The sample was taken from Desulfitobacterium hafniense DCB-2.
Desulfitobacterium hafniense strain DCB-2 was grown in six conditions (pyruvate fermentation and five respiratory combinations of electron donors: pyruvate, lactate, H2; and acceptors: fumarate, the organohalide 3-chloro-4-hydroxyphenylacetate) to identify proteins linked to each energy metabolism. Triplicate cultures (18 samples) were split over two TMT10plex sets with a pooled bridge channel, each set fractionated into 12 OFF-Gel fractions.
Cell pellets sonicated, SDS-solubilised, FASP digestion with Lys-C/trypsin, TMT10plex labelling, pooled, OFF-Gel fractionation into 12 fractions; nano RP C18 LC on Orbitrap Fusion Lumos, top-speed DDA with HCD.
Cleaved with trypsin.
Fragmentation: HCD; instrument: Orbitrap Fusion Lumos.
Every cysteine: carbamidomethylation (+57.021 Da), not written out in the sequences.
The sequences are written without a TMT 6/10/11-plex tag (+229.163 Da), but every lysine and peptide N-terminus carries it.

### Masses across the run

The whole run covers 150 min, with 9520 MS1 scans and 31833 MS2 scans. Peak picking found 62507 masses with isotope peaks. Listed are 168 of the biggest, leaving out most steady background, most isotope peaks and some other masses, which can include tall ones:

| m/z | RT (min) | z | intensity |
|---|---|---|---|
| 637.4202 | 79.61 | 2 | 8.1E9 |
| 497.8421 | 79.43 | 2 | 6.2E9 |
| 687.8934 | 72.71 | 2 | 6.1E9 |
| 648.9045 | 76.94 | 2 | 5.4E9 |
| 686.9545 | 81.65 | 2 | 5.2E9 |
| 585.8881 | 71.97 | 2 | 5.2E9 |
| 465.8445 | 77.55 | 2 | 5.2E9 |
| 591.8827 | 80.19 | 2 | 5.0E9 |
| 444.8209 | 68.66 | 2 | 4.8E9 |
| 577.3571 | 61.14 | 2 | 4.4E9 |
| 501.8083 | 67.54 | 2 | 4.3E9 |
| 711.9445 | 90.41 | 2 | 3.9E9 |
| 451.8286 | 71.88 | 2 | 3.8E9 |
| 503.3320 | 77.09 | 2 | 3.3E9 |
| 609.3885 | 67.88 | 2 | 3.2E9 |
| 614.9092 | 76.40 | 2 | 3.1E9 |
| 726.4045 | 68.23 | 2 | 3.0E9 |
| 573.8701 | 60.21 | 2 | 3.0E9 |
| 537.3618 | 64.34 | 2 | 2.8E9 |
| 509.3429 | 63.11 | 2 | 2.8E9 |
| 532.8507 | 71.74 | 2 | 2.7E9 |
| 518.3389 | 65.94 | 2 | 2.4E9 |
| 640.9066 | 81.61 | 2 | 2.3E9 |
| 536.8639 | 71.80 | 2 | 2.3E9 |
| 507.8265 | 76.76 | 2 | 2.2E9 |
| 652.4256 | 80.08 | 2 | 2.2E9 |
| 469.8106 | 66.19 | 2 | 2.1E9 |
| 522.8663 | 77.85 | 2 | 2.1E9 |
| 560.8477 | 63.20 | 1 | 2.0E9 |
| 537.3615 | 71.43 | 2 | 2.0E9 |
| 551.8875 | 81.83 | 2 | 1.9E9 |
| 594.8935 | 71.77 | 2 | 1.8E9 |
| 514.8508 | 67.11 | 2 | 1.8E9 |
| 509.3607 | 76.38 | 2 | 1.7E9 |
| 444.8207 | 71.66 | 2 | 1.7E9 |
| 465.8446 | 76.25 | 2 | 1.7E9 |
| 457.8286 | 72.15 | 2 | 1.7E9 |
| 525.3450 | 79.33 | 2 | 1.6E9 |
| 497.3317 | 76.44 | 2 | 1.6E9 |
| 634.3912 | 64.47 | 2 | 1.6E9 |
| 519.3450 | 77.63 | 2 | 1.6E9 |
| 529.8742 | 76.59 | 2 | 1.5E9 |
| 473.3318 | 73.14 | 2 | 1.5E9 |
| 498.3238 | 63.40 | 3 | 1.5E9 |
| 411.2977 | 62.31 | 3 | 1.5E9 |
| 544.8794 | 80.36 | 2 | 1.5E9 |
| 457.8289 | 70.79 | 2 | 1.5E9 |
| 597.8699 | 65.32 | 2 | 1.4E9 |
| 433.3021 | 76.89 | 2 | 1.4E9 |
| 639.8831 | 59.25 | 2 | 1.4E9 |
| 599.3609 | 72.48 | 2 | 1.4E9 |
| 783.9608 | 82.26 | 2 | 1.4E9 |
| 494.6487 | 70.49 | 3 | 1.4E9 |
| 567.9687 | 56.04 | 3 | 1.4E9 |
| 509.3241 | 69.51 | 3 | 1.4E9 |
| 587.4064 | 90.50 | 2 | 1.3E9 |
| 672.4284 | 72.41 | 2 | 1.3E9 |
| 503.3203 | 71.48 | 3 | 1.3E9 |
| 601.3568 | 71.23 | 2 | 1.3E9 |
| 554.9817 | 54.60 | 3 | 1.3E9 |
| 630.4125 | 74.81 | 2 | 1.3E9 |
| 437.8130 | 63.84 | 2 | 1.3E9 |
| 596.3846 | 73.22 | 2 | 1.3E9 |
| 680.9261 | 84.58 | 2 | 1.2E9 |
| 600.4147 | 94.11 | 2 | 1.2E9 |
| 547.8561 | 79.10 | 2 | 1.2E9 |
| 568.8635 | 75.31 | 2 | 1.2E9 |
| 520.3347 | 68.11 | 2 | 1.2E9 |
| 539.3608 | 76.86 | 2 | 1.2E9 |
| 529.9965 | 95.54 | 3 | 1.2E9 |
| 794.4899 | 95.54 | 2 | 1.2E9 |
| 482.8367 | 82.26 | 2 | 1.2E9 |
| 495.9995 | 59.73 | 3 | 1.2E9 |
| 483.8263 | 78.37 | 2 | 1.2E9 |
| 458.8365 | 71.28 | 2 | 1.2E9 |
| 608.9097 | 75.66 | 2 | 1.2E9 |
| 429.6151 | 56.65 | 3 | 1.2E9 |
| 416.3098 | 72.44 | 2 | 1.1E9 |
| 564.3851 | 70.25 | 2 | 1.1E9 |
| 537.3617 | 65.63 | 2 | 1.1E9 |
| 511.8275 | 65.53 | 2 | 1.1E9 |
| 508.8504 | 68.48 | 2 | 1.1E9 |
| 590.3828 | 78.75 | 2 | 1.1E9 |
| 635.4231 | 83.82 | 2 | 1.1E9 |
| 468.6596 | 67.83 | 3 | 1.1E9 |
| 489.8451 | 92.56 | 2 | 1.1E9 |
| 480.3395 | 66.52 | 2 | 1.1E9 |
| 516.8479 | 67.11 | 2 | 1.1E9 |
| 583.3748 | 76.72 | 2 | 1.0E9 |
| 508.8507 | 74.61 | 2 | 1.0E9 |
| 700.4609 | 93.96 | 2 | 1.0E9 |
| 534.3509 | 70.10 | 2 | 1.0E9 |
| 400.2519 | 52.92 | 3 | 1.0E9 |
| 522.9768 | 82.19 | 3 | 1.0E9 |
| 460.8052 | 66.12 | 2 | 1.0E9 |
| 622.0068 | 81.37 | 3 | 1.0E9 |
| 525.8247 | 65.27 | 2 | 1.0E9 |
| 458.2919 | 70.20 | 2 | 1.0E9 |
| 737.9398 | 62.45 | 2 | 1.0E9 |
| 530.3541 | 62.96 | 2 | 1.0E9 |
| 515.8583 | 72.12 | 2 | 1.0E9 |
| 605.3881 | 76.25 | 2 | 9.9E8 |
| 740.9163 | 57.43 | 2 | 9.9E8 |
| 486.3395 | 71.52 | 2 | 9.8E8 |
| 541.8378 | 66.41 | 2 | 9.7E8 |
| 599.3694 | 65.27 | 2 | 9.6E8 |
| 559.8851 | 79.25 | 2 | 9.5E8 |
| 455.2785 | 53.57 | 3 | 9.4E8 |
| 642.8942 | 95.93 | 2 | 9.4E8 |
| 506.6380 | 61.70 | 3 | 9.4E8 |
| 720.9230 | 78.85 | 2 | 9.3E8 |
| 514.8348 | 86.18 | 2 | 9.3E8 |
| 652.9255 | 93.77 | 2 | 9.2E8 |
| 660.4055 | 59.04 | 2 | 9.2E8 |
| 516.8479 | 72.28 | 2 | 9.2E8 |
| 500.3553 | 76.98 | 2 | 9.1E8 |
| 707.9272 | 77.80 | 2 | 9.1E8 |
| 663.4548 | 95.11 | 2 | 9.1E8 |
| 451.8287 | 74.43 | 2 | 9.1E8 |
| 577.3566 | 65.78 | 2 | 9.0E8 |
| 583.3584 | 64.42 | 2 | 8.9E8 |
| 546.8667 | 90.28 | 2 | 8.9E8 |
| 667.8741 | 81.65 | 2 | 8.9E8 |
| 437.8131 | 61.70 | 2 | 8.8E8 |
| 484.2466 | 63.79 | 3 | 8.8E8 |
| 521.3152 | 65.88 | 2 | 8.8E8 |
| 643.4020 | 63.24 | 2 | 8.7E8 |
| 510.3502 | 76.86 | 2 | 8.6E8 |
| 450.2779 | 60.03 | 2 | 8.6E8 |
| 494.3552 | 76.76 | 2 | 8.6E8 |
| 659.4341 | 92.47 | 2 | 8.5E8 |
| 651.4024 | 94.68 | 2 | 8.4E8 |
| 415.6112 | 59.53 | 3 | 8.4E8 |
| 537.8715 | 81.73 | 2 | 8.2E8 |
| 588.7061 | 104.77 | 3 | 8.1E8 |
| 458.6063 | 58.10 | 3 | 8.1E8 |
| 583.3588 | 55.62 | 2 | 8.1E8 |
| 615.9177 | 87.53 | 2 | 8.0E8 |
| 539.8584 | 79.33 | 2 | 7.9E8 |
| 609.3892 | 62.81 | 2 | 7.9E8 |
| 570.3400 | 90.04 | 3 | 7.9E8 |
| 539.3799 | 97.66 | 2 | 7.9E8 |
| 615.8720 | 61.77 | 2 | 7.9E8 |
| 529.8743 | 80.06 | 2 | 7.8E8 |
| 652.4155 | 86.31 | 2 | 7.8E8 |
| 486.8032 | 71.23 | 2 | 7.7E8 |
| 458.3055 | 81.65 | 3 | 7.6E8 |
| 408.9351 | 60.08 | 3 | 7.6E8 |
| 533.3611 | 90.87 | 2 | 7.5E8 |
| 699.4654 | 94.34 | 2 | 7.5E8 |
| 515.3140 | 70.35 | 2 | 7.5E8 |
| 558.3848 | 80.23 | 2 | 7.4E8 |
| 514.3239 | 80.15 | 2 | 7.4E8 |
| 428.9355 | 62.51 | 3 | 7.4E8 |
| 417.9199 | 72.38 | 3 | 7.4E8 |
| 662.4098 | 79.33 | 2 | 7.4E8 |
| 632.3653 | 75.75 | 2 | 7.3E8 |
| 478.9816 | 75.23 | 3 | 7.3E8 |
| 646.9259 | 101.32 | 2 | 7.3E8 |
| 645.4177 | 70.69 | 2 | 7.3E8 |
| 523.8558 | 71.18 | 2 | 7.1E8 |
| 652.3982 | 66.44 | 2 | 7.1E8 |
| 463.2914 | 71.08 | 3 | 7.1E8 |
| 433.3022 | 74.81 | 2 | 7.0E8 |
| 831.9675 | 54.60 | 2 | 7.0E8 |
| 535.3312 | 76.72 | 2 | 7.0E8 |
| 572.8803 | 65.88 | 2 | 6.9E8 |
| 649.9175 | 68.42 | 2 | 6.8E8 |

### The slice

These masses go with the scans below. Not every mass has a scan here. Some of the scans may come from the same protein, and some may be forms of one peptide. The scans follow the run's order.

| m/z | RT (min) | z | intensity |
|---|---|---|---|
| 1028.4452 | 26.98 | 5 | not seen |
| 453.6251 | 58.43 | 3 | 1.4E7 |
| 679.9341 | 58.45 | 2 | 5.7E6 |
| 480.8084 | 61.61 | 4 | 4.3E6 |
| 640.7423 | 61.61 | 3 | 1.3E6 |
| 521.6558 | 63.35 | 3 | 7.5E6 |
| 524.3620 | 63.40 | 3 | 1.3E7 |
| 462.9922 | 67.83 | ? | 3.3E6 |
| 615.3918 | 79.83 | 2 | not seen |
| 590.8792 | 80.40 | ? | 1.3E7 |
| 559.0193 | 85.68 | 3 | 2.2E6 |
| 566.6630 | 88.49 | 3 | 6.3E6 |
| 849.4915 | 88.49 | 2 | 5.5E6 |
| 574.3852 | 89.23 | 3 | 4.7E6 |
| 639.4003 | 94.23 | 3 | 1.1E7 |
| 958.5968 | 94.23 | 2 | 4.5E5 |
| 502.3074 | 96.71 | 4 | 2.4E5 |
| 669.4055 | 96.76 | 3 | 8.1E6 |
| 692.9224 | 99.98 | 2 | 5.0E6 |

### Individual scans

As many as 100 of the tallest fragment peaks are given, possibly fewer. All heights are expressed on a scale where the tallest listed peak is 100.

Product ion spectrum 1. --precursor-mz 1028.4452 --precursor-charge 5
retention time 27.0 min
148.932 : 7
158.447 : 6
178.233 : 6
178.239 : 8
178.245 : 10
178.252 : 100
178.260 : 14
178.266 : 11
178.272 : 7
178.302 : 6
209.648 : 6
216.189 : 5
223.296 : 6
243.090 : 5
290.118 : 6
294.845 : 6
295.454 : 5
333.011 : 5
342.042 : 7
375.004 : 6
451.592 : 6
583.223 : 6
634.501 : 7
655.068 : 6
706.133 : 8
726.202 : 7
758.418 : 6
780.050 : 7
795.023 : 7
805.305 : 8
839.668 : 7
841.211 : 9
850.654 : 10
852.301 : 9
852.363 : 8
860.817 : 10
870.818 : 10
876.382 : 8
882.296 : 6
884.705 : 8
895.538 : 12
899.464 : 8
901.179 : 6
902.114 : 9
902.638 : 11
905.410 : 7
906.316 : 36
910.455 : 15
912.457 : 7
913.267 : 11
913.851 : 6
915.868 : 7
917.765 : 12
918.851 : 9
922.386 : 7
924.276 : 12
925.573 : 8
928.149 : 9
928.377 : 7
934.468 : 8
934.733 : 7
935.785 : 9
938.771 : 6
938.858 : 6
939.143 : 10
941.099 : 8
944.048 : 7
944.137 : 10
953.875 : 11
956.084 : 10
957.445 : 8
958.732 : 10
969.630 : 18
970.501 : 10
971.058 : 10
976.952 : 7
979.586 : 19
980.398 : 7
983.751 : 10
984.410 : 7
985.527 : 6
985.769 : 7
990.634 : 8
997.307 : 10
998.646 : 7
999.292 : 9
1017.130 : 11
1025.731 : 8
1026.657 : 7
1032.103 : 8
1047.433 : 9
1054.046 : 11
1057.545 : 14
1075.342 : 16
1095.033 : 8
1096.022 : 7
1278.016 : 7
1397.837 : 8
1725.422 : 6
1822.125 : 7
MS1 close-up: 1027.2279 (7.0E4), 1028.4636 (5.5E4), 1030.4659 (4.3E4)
Peak annotations: -
Candidate peptides: unknown

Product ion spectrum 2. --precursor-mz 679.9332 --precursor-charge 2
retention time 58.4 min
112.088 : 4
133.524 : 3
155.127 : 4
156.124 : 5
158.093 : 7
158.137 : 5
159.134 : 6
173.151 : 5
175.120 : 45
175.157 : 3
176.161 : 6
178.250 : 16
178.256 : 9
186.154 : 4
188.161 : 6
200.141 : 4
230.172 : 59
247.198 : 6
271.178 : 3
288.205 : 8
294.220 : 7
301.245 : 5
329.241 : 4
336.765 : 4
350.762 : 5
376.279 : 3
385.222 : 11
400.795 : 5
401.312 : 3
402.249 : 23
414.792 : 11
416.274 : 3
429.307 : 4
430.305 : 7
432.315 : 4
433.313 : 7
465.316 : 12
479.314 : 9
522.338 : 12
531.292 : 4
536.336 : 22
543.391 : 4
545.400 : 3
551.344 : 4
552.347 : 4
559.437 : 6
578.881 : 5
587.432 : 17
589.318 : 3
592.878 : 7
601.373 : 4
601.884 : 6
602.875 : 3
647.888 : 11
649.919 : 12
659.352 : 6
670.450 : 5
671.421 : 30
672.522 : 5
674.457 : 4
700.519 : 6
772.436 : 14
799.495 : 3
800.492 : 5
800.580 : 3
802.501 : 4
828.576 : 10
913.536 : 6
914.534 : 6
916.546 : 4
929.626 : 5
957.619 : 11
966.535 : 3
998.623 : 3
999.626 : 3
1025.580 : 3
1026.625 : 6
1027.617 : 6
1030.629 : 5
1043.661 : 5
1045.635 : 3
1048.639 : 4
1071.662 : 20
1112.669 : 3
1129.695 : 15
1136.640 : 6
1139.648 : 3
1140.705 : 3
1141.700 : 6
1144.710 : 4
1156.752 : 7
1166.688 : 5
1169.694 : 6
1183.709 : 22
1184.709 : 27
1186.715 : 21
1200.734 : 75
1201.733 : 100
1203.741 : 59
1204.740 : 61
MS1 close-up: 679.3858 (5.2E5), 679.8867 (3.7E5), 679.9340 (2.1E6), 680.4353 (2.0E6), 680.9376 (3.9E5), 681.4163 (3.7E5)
Peak annotations:
- 112.088: imm. R-NH3
- 158.093: y1-NH3
- 175.120: y1
- 230.172: intact tag
- 271.178: y2-NH3
- 288.205: y2
- 385.222: y3-NH3
- 402.249: y3
- 479.314: b4++
- 531.292: y4
- 536.336: b5++
- 559.437: a1
- 587.432: b1
- 592.878: b6++
- 659.352: y5
- 671.421: precursor-NH3++
- 672.522: a2
- 700.519: b2
- 772.436: y6
- 800.580: a3
- 828.576: b3
- 929.626: a4
- 957.619: b4
- 1043.661: a5
- 1071.662: b5
Candidate peptides:
#1 KLQENLR: high, 99%

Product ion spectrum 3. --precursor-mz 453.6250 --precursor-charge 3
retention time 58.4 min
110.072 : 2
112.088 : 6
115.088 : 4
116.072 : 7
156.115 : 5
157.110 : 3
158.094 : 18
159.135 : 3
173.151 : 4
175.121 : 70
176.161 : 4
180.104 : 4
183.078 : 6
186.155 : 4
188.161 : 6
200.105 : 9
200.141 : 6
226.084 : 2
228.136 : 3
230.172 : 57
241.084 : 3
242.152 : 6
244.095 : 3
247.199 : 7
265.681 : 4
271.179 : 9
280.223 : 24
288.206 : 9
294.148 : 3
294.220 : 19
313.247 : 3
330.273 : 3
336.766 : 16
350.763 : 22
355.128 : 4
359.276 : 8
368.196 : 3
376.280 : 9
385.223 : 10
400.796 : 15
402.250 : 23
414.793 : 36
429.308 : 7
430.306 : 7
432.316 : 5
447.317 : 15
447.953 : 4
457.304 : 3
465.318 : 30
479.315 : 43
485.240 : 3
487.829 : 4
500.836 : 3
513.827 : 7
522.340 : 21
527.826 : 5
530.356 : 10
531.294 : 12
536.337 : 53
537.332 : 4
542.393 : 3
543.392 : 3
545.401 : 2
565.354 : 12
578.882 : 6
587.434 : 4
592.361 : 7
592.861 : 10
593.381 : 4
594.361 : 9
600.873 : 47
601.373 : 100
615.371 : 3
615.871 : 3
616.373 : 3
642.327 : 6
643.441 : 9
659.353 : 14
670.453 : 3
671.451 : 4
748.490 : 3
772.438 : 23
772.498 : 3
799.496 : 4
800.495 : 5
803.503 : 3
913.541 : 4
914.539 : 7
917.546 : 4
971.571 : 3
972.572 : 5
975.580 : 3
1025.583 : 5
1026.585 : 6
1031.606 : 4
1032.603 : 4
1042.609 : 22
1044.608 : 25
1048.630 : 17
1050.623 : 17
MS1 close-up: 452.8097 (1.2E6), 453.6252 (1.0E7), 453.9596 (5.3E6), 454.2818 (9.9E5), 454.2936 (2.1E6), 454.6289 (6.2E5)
Same neutral mass as scan 2, in a different charge state and at about the same time. Recurring here: that scan's b4++, b5++, y1, y2, y3, y4, y5 and y6.
Peak annotations:
- 112.088: imm. R-NH3
- 157.110: y1-H2O
- 158.094: y1-NH3
- 175.121: y1
- 230.172: intact tag
- 271.179: y2-NH3
- 288.206: y2
- 294.220: b1++
- 350.763: b2++
- 385.223: y3-NH3
- 402.250: y3
- 414.793: b3++
- 447.953: precursor-NH3+++
- 479.315: b4++
- 485.240: int. LQEN
- 527.826: b5-NH3++
- 531.294: y4
- 536.337: b5++
- 587.434: b1
- 642.327: y5-NH3
- 659.353: y5
- 772.438: y6
Candidate peptides:
#1 KLQENLR: high, 99%

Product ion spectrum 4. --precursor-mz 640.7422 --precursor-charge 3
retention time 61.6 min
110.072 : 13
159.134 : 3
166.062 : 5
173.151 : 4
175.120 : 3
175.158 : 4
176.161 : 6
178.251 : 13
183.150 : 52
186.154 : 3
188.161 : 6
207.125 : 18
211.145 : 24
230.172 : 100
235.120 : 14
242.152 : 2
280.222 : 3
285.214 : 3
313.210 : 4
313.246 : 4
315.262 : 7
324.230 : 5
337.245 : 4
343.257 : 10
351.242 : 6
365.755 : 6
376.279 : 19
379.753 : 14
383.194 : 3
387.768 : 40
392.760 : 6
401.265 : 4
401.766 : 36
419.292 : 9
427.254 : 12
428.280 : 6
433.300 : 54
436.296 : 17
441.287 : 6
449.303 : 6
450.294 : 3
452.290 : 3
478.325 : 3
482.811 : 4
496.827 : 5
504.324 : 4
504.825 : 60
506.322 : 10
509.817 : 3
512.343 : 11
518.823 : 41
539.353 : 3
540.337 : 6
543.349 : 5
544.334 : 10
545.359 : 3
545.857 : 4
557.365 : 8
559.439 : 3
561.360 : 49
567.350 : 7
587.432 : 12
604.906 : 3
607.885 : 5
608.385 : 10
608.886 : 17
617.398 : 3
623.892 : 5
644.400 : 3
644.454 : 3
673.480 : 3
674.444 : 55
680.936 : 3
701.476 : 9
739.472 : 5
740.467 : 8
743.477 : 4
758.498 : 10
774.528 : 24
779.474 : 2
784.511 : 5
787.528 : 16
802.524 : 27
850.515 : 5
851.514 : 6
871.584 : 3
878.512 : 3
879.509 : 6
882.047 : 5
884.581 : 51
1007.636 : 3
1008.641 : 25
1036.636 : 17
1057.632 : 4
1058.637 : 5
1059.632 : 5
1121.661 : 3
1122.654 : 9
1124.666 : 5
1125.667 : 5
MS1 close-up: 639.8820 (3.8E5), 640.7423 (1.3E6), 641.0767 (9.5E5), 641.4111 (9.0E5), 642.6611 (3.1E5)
Peak annotations:
- 110.072: imm. H
- 230.172: intact tag
- 324.230: int. PIL
- 351.242: b3++
- 376.279: y1
- 392.760: b4-H2O++
- 401.766: b4++
- 433.300: y2
- 441.287: b5-H2O++
- 450.294: b5++
- 452.290: int. PILQ
- 509.817: b6-H2O++
- 518.823: b6++
- 543.349: y3-H2O
- 544.334: y3-NH3
- 559.439: a1
- 561.360: y3
- 567.350: b7++
- 587.432: b1
- 623.892: b8++
- 644.454: b2
- 673.480: a3
- 674.444: y4
- 701.476: b3
- 774.528: a4
- 784.511: b4-H2O
- 787.528: y5
- 802.524: b4
- 884.581: y6
- 1008.641: a6
- 1036.636: b6
Candidate peptides:
#1 KGGTPHPILQGK: high, 99%

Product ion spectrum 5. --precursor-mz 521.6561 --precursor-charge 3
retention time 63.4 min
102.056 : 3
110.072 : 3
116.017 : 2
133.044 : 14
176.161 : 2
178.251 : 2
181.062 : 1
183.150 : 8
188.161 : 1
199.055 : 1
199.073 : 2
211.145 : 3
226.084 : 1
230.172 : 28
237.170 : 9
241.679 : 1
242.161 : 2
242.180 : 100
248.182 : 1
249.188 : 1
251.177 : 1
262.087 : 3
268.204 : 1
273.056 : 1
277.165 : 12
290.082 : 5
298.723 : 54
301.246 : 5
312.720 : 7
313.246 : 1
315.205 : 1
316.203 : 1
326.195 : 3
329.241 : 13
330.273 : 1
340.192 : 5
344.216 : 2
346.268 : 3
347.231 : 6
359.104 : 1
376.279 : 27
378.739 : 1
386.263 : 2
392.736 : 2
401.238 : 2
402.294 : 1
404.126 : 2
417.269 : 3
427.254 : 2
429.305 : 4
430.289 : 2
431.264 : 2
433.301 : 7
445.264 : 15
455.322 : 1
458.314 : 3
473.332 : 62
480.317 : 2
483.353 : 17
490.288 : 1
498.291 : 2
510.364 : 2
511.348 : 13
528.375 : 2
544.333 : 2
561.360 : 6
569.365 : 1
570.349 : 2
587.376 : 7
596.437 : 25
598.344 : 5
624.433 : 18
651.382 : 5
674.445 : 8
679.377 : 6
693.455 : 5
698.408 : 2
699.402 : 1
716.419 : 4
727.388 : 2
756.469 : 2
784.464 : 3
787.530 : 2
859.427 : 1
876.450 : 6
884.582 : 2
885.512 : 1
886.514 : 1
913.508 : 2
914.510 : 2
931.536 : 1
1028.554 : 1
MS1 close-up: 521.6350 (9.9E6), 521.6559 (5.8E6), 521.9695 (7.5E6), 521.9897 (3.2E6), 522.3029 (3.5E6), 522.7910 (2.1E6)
Relative to scan 4, this peptide measures about 357.26 Da lighter. Shared peaks include scan 4's y1, y2, y3, y4, y5 and y6. Shifted by that mass, divided by the ion's charge: that scan's b3 to 344.216 (b2 here), b4 to 445.264 (b3 here), b6 to 679.377 (b5 here), b6++ to 340.192 (b5++ here).
Peak annotations:
- 110.072: imm. H
- 230.172: intact tag
- 340.192: b5++
- 344.216: b2
- 376.279: y1
- 417.269: a3
- 427.254: b3-H2O
- 433.301: y2
- 445.264: b3
- 544.333: y3-NH3
- 561.360: y3
- 651.382: a5
- 674.445: y4
- 679.377: b5
- 787.530: y5
- 884.582: y6
Candidate peptides:
#1 GGTPHPILQGK: fairly high, 90%

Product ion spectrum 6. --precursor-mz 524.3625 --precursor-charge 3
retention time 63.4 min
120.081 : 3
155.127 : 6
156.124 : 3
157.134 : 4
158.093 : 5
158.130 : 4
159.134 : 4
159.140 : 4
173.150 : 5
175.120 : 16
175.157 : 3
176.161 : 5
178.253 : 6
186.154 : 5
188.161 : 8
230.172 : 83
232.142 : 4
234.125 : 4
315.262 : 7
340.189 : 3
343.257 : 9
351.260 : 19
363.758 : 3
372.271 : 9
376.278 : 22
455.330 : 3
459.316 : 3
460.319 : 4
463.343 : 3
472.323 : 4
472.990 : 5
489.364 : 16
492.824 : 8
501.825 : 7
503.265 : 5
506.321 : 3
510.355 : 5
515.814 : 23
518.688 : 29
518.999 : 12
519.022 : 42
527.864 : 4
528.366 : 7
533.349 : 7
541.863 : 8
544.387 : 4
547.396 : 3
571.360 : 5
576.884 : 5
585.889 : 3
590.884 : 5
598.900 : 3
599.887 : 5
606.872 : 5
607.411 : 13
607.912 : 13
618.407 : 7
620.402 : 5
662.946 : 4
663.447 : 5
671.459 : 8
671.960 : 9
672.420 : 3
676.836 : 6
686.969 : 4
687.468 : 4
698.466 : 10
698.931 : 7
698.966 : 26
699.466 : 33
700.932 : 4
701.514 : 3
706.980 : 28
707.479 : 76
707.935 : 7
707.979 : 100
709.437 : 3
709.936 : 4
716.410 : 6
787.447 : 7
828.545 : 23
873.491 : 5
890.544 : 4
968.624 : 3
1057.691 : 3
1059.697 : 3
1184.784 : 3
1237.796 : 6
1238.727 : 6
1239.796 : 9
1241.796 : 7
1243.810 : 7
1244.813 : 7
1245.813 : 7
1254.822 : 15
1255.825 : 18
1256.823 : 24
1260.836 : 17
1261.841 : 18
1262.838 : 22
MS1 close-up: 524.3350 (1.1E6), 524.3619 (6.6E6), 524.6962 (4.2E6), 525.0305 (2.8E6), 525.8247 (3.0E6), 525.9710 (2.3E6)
Peak annotations:
- 230.172: intact tag
- 363.758: b2-NH3++
- 372.271: b2++
- 376.278: y1
- 489.364: y2
- 492.824: y6++
- 518.688: precursor-NH3+++
- 519.022: precursor-NH3+++ M+1
- 533.349: b5-NH3++
- 541.863: b5++
- 618.407: y3
- 828.545: y5
Candidate peptides:
#1 KRPLELK: medium, 65%

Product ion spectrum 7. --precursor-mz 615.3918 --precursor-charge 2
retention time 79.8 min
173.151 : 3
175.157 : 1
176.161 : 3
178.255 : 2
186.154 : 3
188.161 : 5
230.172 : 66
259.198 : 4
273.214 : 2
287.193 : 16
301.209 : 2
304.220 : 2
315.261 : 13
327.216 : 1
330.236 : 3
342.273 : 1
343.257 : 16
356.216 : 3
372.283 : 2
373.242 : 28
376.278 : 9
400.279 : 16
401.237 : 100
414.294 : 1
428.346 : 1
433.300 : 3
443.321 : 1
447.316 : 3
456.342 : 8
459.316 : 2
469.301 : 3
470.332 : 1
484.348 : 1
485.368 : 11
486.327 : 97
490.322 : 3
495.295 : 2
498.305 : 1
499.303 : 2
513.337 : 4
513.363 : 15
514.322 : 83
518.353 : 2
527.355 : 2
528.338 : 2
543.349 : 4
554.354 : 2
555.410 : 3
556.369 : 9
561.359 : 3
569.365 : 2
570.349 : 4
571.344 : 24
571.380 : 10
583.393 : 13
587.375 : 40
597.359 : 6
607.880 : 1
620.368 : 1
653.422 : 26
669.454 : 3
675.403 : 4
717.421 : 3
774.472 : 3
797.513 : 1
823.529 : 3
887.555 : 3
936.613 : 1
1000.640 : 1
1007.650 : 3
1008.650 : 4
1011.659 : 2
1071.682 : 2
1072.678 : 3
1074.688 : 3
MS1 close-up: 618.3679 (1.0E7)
Peak annotations:
- 230.172: intact tag
- 315.261: a1
- 343.257: b1
- 372.283: a2
- 376.278: y1
- 400.279: b2
- 459.316: y2-CH4SO
- 485.368: a3
- 513.363: b3
- 556.369: y3-CH4SO
- 583.393: precursor-CH4SO++
- 620.368: y3
- 653.422: y4-CH4SO
- 717.421: y4
- 823.529: y6-CH4SO
Candidate peptides:
#1 LGLPPM(ox)K: fairly high, 90%

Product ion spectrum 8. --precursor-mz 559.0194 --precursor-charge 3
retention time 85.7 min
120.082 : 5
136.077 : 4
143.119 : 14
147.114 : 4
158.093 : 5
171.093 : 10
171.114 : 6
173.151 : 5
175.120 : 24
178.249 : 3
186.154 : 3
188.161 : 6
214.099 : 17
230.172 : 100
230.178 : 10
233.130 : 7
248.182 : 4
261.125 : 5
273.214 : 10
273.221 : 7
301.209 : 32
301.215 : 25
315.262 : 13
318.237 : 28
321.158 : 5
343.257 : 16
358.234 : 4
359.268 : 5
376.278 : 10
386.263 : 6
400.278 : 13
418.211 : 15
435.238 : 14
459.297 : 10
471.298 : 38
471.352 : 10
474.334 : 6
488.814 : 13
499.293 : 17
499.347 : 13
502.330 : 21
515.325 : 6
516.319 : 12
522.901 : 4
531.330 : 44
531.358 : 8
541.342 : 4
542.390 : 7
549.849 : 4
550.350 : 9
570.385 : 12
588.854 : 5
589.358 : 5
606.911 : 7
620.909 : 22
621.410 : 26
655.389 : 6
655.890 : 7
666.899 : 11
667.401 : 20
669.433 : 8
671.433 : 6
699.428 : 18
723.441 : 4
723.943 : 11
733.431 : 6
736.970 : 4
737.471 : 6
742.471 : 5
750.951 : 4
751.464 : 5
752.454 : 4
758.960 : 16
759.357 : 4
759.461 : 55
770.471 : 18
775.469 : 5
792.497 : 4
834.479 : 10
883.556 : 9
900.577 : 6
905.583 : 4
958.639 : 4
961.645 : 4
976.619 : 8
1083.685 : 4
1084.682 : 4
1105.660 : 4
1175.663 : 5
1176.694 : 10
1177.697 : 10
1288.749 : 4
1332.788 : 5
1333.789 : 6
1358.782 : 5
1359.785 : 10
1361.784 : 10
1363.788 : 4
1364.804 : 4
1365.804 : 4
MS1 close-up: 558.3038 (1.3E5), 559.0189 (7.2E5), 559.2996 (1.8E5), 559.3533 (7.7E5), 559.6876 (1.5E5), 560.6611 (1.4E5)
Peak annotations:
- 136.077: imm. Y
- 158.093: y1-NH3
- 175.120: y1
- 230.172: intact tag
- 315.262: a1
- 321.158: y2-NH3
- 343.257: b1
- 400.278: b2
- 418.211: y3-NH3
- 435.238: y3
- 471.352: a3
- 488.814: y6++
- 499.347: b3
- 542.390: a4
- 570.385: b4
- 588.854: y8++
- 589.358: y8++ M+1
- 620.909: b8++
- 621.410: b8++ M+1
- 666.899: y10++
- 669.433: b9++
- 671.433: a5
- 699.428: b5
- 742.471: a6
- 752.454: b6-H2O
- 770.471: b6
- 775.469: y4-NH3
- 792.497: y4
- 883.556: b7
- 905.583: y5
- 976.619: y6
- 1105.660: y7
- 1176.694: y8
- 1177.697: y8 M+1
- 1332.788: y10
- 1333.789: y10 M+1
Candidate peptides:
#1 LGVAEALKPYR: high, 99%

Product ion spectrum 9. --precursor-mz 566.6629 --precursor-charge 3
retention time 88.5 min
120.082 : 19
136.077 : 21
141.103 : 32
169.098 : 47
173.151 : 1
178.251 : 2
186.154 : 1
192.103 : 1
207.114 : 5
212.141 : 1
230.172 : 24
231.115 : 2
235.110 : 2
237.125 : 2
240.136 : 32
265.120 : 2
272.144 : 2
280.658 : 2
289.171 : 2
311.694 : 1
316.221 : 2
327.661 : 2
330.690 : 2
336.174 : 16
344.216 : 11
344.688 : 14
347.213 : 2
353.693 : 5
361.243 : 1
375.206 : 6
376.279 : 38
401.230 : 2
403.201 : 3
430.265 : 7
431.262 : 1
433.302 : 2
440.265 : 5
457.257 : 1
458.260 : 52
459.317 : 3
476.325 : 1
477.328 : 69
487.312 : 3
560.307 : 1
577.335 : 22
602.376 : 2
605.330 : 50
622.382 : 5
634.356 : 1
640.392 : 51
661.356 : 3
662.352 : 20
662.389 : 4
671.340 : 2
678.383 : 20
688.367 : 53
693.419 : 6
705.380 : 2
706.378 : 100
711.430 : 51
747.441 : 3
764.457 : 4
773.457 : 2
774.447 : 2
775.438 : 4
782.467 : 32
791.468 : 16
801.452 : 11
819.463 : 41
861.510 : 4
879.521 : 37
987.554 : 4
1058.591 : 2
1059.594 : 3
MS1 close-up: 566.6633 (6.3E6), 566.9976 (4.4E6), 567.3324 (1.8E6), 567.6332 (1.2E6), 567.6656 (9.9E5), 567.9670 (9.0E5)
Peak annotations:
- 120.082: imm. F
- 136.077: imm. Y
- 141.103: int. PA-CO
- 169.098: int. PA
- 207.114: int. AY-CO
- 230.172: intact tag
- 235.110: int. AY
- 237.125: int. YT-CO
- 240.136: int. PAA
- 265.120: int. YT
- 311.694: y3-H2O++
- 316.221: a1
- 344.216: b1
- 347.213: y4-H2O++
- 376.279: y1
- 403.201: int. PAAY
- 430.265: a2
- 431.262: y6-H2O++
- 440.265: y6++
- 458.260: b2
- 459.317: y2-H2O
- 477.328: y2
- 577.335: a3
- 605.330: b3
- 622.382: y3-H2O
- 640.392: y3
- 678.383: a4
- 688.367: b4-H2O
- 693.419: y4-H2O
- 706.378: b4
- 711.430: y4
- 764.457: y5-H2O
- 782.467: y5
- 791.468: a5
- 801.452: b5-H2O
- 819.463: b5
- 861.510: y6-H2O
- 879.521: y6
- 987.554: b7
- 1058.591: b8
- 1059.594: b8 M+1
Candidate peptides:
#1 NNFTIPAAYTK: high, 99%

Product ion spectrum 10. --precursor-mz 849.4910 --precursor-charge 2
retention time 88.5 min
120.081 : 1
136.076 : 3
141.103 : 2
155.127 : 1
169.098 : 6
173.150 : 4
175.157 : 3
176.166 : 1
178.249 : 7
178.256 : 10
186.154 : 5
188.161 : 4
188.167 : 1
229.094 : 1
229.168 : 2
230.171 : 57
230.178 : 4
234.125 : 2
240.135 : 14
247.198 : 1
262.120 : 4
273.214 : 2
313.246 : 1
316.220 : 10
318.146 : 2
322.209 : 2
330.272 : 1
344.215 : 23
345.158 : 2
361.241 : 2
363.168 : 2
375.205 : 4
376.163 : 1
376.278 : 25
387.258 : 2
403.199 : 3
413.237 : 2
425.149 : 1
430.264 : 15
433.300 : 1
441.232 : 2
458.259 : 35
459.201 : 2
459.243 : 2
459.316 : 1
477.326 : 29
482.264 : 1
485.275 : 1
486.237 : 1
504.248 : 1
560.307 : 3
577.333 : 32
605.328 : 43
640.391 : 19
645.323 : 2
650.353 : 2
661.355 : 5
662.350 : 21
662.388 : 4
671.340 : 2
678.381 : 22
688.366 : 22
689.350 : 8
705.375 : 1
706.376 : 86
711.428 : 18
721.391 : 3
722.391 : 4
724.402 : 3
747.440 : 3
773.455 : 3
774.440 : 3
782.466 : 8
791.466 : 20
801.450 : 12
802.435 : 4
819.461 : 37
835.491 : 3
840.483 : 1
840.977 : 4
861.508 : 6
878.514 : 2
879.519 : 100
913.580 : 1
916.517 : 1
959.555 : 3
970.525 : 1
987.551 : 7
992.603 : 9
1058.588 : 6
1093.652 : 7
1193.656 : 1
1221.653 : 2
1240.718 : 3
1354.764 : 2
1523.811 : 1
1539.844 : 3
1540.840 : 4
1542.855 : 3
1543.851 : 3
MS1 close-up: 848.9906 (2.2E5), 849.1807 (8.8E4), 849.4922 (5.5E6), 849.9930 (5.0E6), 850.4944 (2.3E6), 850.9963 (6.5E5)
Same neutral mass as scan 9, in a different charge state and at about the same time. The peaks in common include that scan's b7, b8, y1, y2, y3, y4, y5 and y6.
Peak annotations:
- 120.081: imm. F
- 136.076: imm. Y
- 141.103: int. PA-CO
- 169.098: int. PA
- 230.171: intact tag
- 234.125: int. NF-CO
- 240.135: int. PAA
- 262.120: int. NF
- 316.220: a1
- 344.215: b1
- 345.158: int. NFT-H2O
- 363.168: int. NFT
- 376.278: y1
- 403.199: int. PAAY
- 430.264: a2
- 441.232: b2-NH3
- 458.259: b2
- 459.316: y2-H2O
- 477.326: y2
- 504.248: int. PAAYT
- 577.333: a3
- 605.328: b3
- 640.391: y3
- 678.381: a4
- 688.366: b4-H2O
- 689.350: b4-NH3
- 706.376: b4
- 711.428: y4
- 782.466: y5
- 791.466: a5
- 801.450: b5-H2O
- 802.435: b5-NH3
- 819.461: b5
- 840.483: precursor-H2O++
- 840.977: precursor-NH3++
- 861.508: y6-H2O
- 879.519: y6
- 916.517: b6
- 959.555: a7
- 970.525: b7-NH3
- 987.551: b7
- 992.603: y7
- 1058.588: b8
- 1093.652: y8
- 1193.656: a9
- 1221.653: b9
- 1240.718: y9
- 1354.764: y10
Candidate peptides:
#1 NNFTIPAAYTK: high, 99%

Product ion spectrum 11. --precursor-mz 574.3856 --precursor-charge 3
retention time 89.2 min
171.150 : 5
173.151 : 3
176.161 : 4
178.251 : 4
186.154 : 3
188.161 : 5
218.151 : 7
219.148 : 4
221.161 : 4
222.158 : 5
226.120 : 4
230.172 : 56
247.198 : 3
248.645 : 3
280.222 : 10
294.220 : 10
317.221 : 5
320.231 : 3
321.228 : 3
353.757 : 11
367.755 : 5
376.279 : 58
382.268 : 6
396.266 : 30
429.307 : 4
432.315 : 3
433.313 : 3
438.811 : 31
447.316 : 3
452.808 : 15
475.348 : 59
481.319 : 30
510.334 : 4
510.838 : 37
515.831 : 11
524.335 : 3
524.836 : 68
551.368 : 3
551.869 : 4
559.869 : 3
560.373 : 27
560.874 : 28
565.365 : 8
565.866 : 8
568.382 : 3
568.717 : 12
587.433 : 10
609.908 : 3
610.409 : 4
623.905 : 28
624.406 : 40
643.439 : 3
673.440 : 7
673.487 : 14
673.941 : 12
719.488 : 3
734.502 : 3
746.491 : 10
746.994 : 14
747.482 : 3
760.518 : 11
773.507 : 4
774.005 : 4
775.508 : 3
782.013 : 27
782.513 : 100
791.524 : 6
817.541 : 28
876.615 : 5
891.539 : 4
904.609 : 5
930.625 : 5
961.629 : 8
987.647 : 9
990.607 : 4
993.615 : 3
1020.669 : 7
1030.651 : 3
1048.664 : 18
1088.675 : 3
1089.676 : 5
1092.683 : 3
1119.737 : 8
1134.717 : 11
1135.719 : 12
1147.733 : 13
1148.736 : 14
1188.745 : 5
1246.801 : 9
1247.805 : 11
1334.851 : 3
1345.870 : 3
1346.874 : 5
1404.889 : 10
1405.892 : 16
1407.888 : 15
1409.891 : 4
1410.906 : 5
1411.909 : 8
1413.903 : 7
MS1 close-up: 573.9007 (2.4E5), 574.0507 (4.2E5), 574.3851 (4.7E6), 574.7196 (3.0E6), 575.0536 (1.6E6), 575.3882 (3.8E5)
Peak annotations:
- 230.172: intact tag
- 294.220: b1++
- 367.755: b2++
- 376.279: y1
- 396.266: b3++
- 452.808: b4++
- 475.348: y2
- 481.319: b5++
- 515.831: b6-H2O++
- 524.836: b6++
- 565.365: b7-H2O++
- 565.866: b7-H2O++ M+1
- 568.382: precursor-H2O+++
- 587.433: b1
- 623.905: b8++
- 624.406: b8++ M+1
- 673.440: b9++
- 673.487: y4
- 673.941: b9++ M+1
- 734.502: b2
- 760.518: y5
- 773.507: b3-H2O
- 791.524: b3
- 817.541: y6
- 876.615: a4
- 904.609: b4
- 930.625: y7
- 961.629: b5
- 987.647: y8
- 1020.669: a6
- 1030.651: b6-H2O
- 1048.664: b6
- 1119.737: a7
- 1134.717: y9
- 1135.719: y9 M+1
- 1147.733: b7
- 1148.736: b7 M+1
- 1246.801: b8
- 1247.805: b8 M+1
- 1345.870: b9
- 1346.874: b9 M+1
Candidate peptides:
#1 KFGLGSVVVK: high, 99%

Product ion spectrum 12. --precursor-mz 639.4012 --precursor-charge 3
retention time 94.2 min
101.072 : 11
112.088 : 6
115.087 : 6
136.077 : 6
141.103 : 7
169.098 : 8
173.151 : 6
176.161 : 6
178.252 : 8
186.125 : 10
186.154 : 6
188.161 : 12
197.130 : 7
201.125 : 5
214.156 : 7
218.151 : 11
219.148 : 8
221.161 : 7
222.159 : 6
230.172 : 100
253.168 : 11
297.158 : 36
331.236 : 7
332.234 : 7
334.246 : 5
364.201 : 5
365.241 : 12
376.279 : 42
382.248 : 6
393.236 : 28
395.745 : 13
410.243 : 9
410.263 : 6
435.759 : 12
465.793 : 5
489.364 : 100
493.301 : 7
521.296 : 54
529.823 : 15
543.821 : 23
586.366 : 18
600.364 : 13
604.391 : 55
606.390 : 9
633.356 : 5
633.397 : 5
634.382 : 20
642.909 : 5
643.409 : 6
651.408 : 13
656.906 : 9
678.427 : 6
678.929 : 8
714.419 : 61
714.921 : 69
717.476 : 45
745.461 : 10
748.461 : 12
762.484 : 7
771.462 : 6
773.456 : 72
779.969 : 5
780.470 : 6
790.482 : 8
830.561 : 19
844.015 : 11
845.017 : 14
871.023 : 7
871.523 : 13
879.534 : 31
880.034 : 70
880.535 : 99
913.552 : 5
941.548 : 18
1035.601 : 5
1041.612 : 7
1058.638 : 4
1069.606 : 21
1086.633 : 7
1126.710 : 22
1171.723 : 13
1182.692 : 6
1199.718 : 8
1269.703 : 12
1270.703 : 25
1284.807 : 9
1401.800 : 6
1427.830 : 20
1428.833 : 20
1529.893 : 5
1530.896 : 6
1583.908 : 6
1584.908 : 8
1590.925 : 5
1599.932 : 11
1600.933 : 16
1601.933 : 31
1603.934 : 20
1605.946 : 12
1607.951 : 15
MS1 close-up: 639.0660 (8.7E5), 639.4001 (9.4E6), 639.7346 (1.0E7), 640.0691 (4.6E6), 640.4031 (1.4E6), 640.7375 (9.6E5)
Peak annotations:
- 101.072: imm. Q
- 112.088: imm. R-NH3
- 136.077: imm. Y
- 141.103: int. PA-CO
- 169.098: int. PA
- 230.172: intact tag
- 297.158: int. PAQ
- 365.241: a1
- 376.279: y1
- 393.236: b1
- 395.745: b4++
- 410.243: int. PAQI
- 435.759: b5-NH3++
- 489.364: y2
- 493.301: a2
- 521.296: b2
- 543.821: b7++
- 600.364: b8++
- 604.391: y3
- 606.390: a3
- 633.397: precursor-H2O+++
- 634.382: b3
- 656.906: b9++
- 714.419: b10++
- 714.921: b10++ M+1
- 717.476: y4
- 762.484: y11++
- 773.456: b4-NH3
- 790.482: b4
- 830.561: y5
- 941.548: b6-NH3
- 1058.638: a7
- 1069.606: b7-NH3
- 1086.633: b7
- 1126.710: y8
- 1171.723: a8
- 1182.692: b8-NH3
- 1199.718: b8
- 1427.830: b10
- 1428.833: b10 M+1
Candidate peptides:
#1 YQLRPAQIIDLK: high, 99%

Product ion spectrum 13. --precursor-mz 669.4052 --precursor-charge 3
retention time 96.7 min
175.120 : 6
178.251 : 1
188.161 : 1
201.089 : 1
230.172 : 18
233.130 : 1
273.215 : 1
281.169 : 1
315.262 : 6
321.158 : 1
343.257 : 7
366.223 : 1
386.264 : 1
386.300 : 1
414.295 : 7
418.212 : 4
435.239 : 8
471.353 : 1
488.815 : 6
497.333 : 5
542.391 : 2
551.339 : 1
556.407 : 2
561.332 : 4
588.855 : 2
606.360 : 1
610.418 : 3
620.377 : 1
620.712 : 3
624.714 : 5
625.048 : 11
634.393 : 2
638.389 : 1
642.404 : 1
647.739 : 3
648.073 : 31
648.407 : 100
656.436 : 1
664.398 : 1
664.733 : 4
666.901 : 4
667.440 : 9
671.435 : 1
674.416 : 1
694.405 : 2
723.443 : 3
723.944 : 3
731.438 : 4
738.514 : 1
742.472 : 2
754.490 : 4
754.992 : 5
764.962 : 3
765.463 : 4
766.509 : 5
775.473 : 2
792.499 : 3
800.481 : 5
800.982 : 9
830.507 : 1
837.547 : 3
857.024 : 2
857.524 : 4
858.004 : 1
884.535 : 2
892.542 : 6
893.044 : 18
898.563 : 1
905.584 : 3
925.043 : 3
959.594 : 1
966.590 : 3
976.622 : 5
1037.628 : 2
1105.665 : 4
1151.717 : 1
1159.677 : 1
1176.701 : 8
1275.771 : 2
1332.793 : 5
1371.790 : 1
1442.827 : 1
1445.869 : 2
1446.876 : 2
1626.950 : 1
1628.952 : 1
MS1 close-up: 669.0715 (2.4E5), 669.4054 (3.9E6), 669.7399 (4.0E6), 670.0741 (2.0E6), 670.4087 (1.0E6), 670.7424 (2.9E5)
Compared with scan 8, this peptide measures about 331.16 Da heavier. Recurring here: that scan's y5, y6, y6++, y7, y8, y8++, y10 and y10++. Moved by the same mass: scan 8's b2 to 731.438 (b5 here), b3 to 830.507 (b6 here).
Peak annotations:
- 175.120: y1
- 230.172: intact tag
- 315.262: a1
- 321.158: y2-NH3
- 343.257: b1
- 386.300: a2
- 414.295: b2
- 418.212: y3-NH3
- 435.239: y3
- 488.815: y6++
- 497.333: b3-CH4SO
- 542.391: int. ALK
- 561.332: b3
- 588.855: y8++
- 610.418: b4-CH4SO
- 638.389: y9++
- 648.073: precursor-CH4SO+++
- 666.901: y10++
- 667.440: b5-CH4SO
- 671.435: int. EALK
- 674.416: b4
- 723.443: y11++
- 723.944: y11++ M+1
- 731.438: b5
- 766.509: b6-CH4SO
- 775.473: y4-NH3
- 792.499: y4
- 830.507: b6
- 837.547: b7-CH4SO
- 905.584: y5
- 959.594: y6-NH3
- 966.590: b8-CH4SO
- 976.622: y6
- 1037.628: b9-CH4SO
- 1105.665: y7
- 1159.677: y8-NH3
- 1176.701: y8
- 1275.771: y9
- 1332.793: y10
- 1445.869: y11
- 1446.876: y11 M+1
Candidate peptides:
#1 LAM(ox)LGVAEALKPYR: high, 99%

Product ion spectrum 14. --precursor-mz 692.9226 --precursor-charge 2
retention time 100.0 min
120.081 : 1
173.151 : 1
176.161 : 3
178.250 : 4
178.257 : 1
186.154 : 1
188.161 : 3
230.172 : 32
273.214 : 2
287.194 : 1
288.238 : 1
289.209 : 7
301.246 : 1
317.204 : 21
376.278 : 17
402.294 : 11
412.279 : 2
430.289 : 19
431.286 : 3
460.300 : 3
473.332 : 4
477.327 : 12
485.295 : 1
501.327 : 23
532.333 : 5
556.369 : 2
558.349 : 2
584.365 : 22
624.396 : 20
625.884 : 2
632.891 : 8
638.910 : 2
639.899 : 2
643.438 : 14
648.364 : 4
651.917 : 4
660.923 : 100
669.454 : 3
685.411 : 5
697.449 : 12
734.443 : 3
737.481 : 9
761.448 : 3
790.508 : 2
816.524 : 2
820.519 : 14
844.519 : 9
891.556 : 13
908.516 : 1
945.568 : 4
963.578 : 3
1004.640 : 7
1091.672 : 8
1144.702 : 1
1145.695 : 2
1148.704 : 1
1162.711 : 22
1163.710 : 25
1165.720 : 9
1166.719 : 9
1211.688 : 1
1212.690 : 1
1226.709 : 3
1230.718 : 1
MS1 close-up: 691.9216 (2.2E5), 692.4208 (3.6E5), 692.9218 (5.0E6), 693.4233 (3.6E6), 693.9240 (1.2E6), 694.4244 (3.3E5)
Peak annotations:
- 120.081: imm. F
- 230.172: intact tag
- 289.209: a1
- 317.204: b1
- 376.278: y1
- 402.294: a2
- 412.279: b2-H2O
- 430.289: b2
- 460.300: y2-NH3
- 473.332: a3
- 477.327: y2
- 501.327: b3
- 584.365: b4-CH4SO
- 624.396: y3
- 648.364: b4
- 660.923: precursor-CH4SO++
- 697.449: b5-CH4SO
- 737.481: y4
- 761.448: b5
- 820.519: y5-CH4SO
- 844.519: b6-CH4SO
- 891.556: y6-CH4SO
- 908.516: b6
- 945.568: b7-CH4SO
- 1004.640: y7-CH4SO
Candidate peptides:
#1 SLAM(ox)IFTK: high, 99%

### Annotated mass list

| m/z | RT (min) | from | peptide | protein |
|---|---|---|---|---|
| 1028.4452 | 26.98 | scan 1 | unknown | - |
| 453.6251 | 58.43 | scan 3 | KLQENLR | polA |
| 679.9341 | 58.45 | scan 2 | KLQENLR | polA |
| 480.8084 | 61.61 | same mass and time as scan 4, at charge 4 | KGGTPHPILQGK | Ornithine carbamoyltransferase (B8FWX1) |
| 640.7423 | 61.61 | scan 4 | KGGTPHPILQGK | Ornithine carbamoyltransferase (B8FWX1) |
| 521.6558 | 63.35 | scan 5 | GGTPHPILQGK | Ornithine carbamoyltransferase (B8FWX1) |
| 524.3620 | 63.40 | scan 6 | KRPLELK (uncertain) | Propeptide PepSY amd peptidase M4 (B8G254), if the peptide is right |
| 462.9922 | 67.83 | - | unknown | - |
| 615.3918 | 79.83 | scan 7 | LGLPPM(ox)K | polA |
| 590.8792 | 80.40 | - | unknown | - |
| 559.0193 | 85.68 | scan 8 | LGVAEALKPYR | polA |
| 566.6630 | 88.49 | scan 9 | NNFTIPAAYTK | Propeptide PepSY amd peptidase M4 (B8G254) |
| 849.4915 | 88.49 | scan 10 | NNFTIPAAYTK | Propeptide PepSY amd peptidase M4 (B8G254) |
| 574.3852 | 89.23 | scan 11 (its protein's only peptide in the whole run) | KFGLGSVVVK | GCN5-related N-acetyltransferase (B8G1L1) (rests on one peptide) |
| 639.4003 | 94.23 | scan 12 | YQLRPAQIIDLK | polA |
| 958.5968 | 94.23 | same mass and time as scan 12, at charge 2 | YQLRPAQIIDLK | polA |
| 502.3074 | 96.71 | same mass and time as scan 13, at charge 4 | LAM(ox)LGVAEALKPYR | polA |
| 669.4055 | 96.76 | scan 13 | LAM(ox)LGVAEALKPYR | polA |
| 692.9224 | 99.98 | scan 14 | SLAM(ox)IFTK | Ornithine carbamoyltransferase (B8FWX1) |

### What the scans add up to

- Scans 2, 3, 7, 8, 12 and 13: 5 peptides of DNA polymerase I (polA, B8FU82). These scans cover residues 168-179, 224-230, 538-544 and 800-813 of its 873 residues.
- Scans 4, 5 and 14: 3 peptides of Ornithine carbamoyltransferase (Dhaf_0794, B8FWX1). These scans cover residues 40-59 of its 313 residues.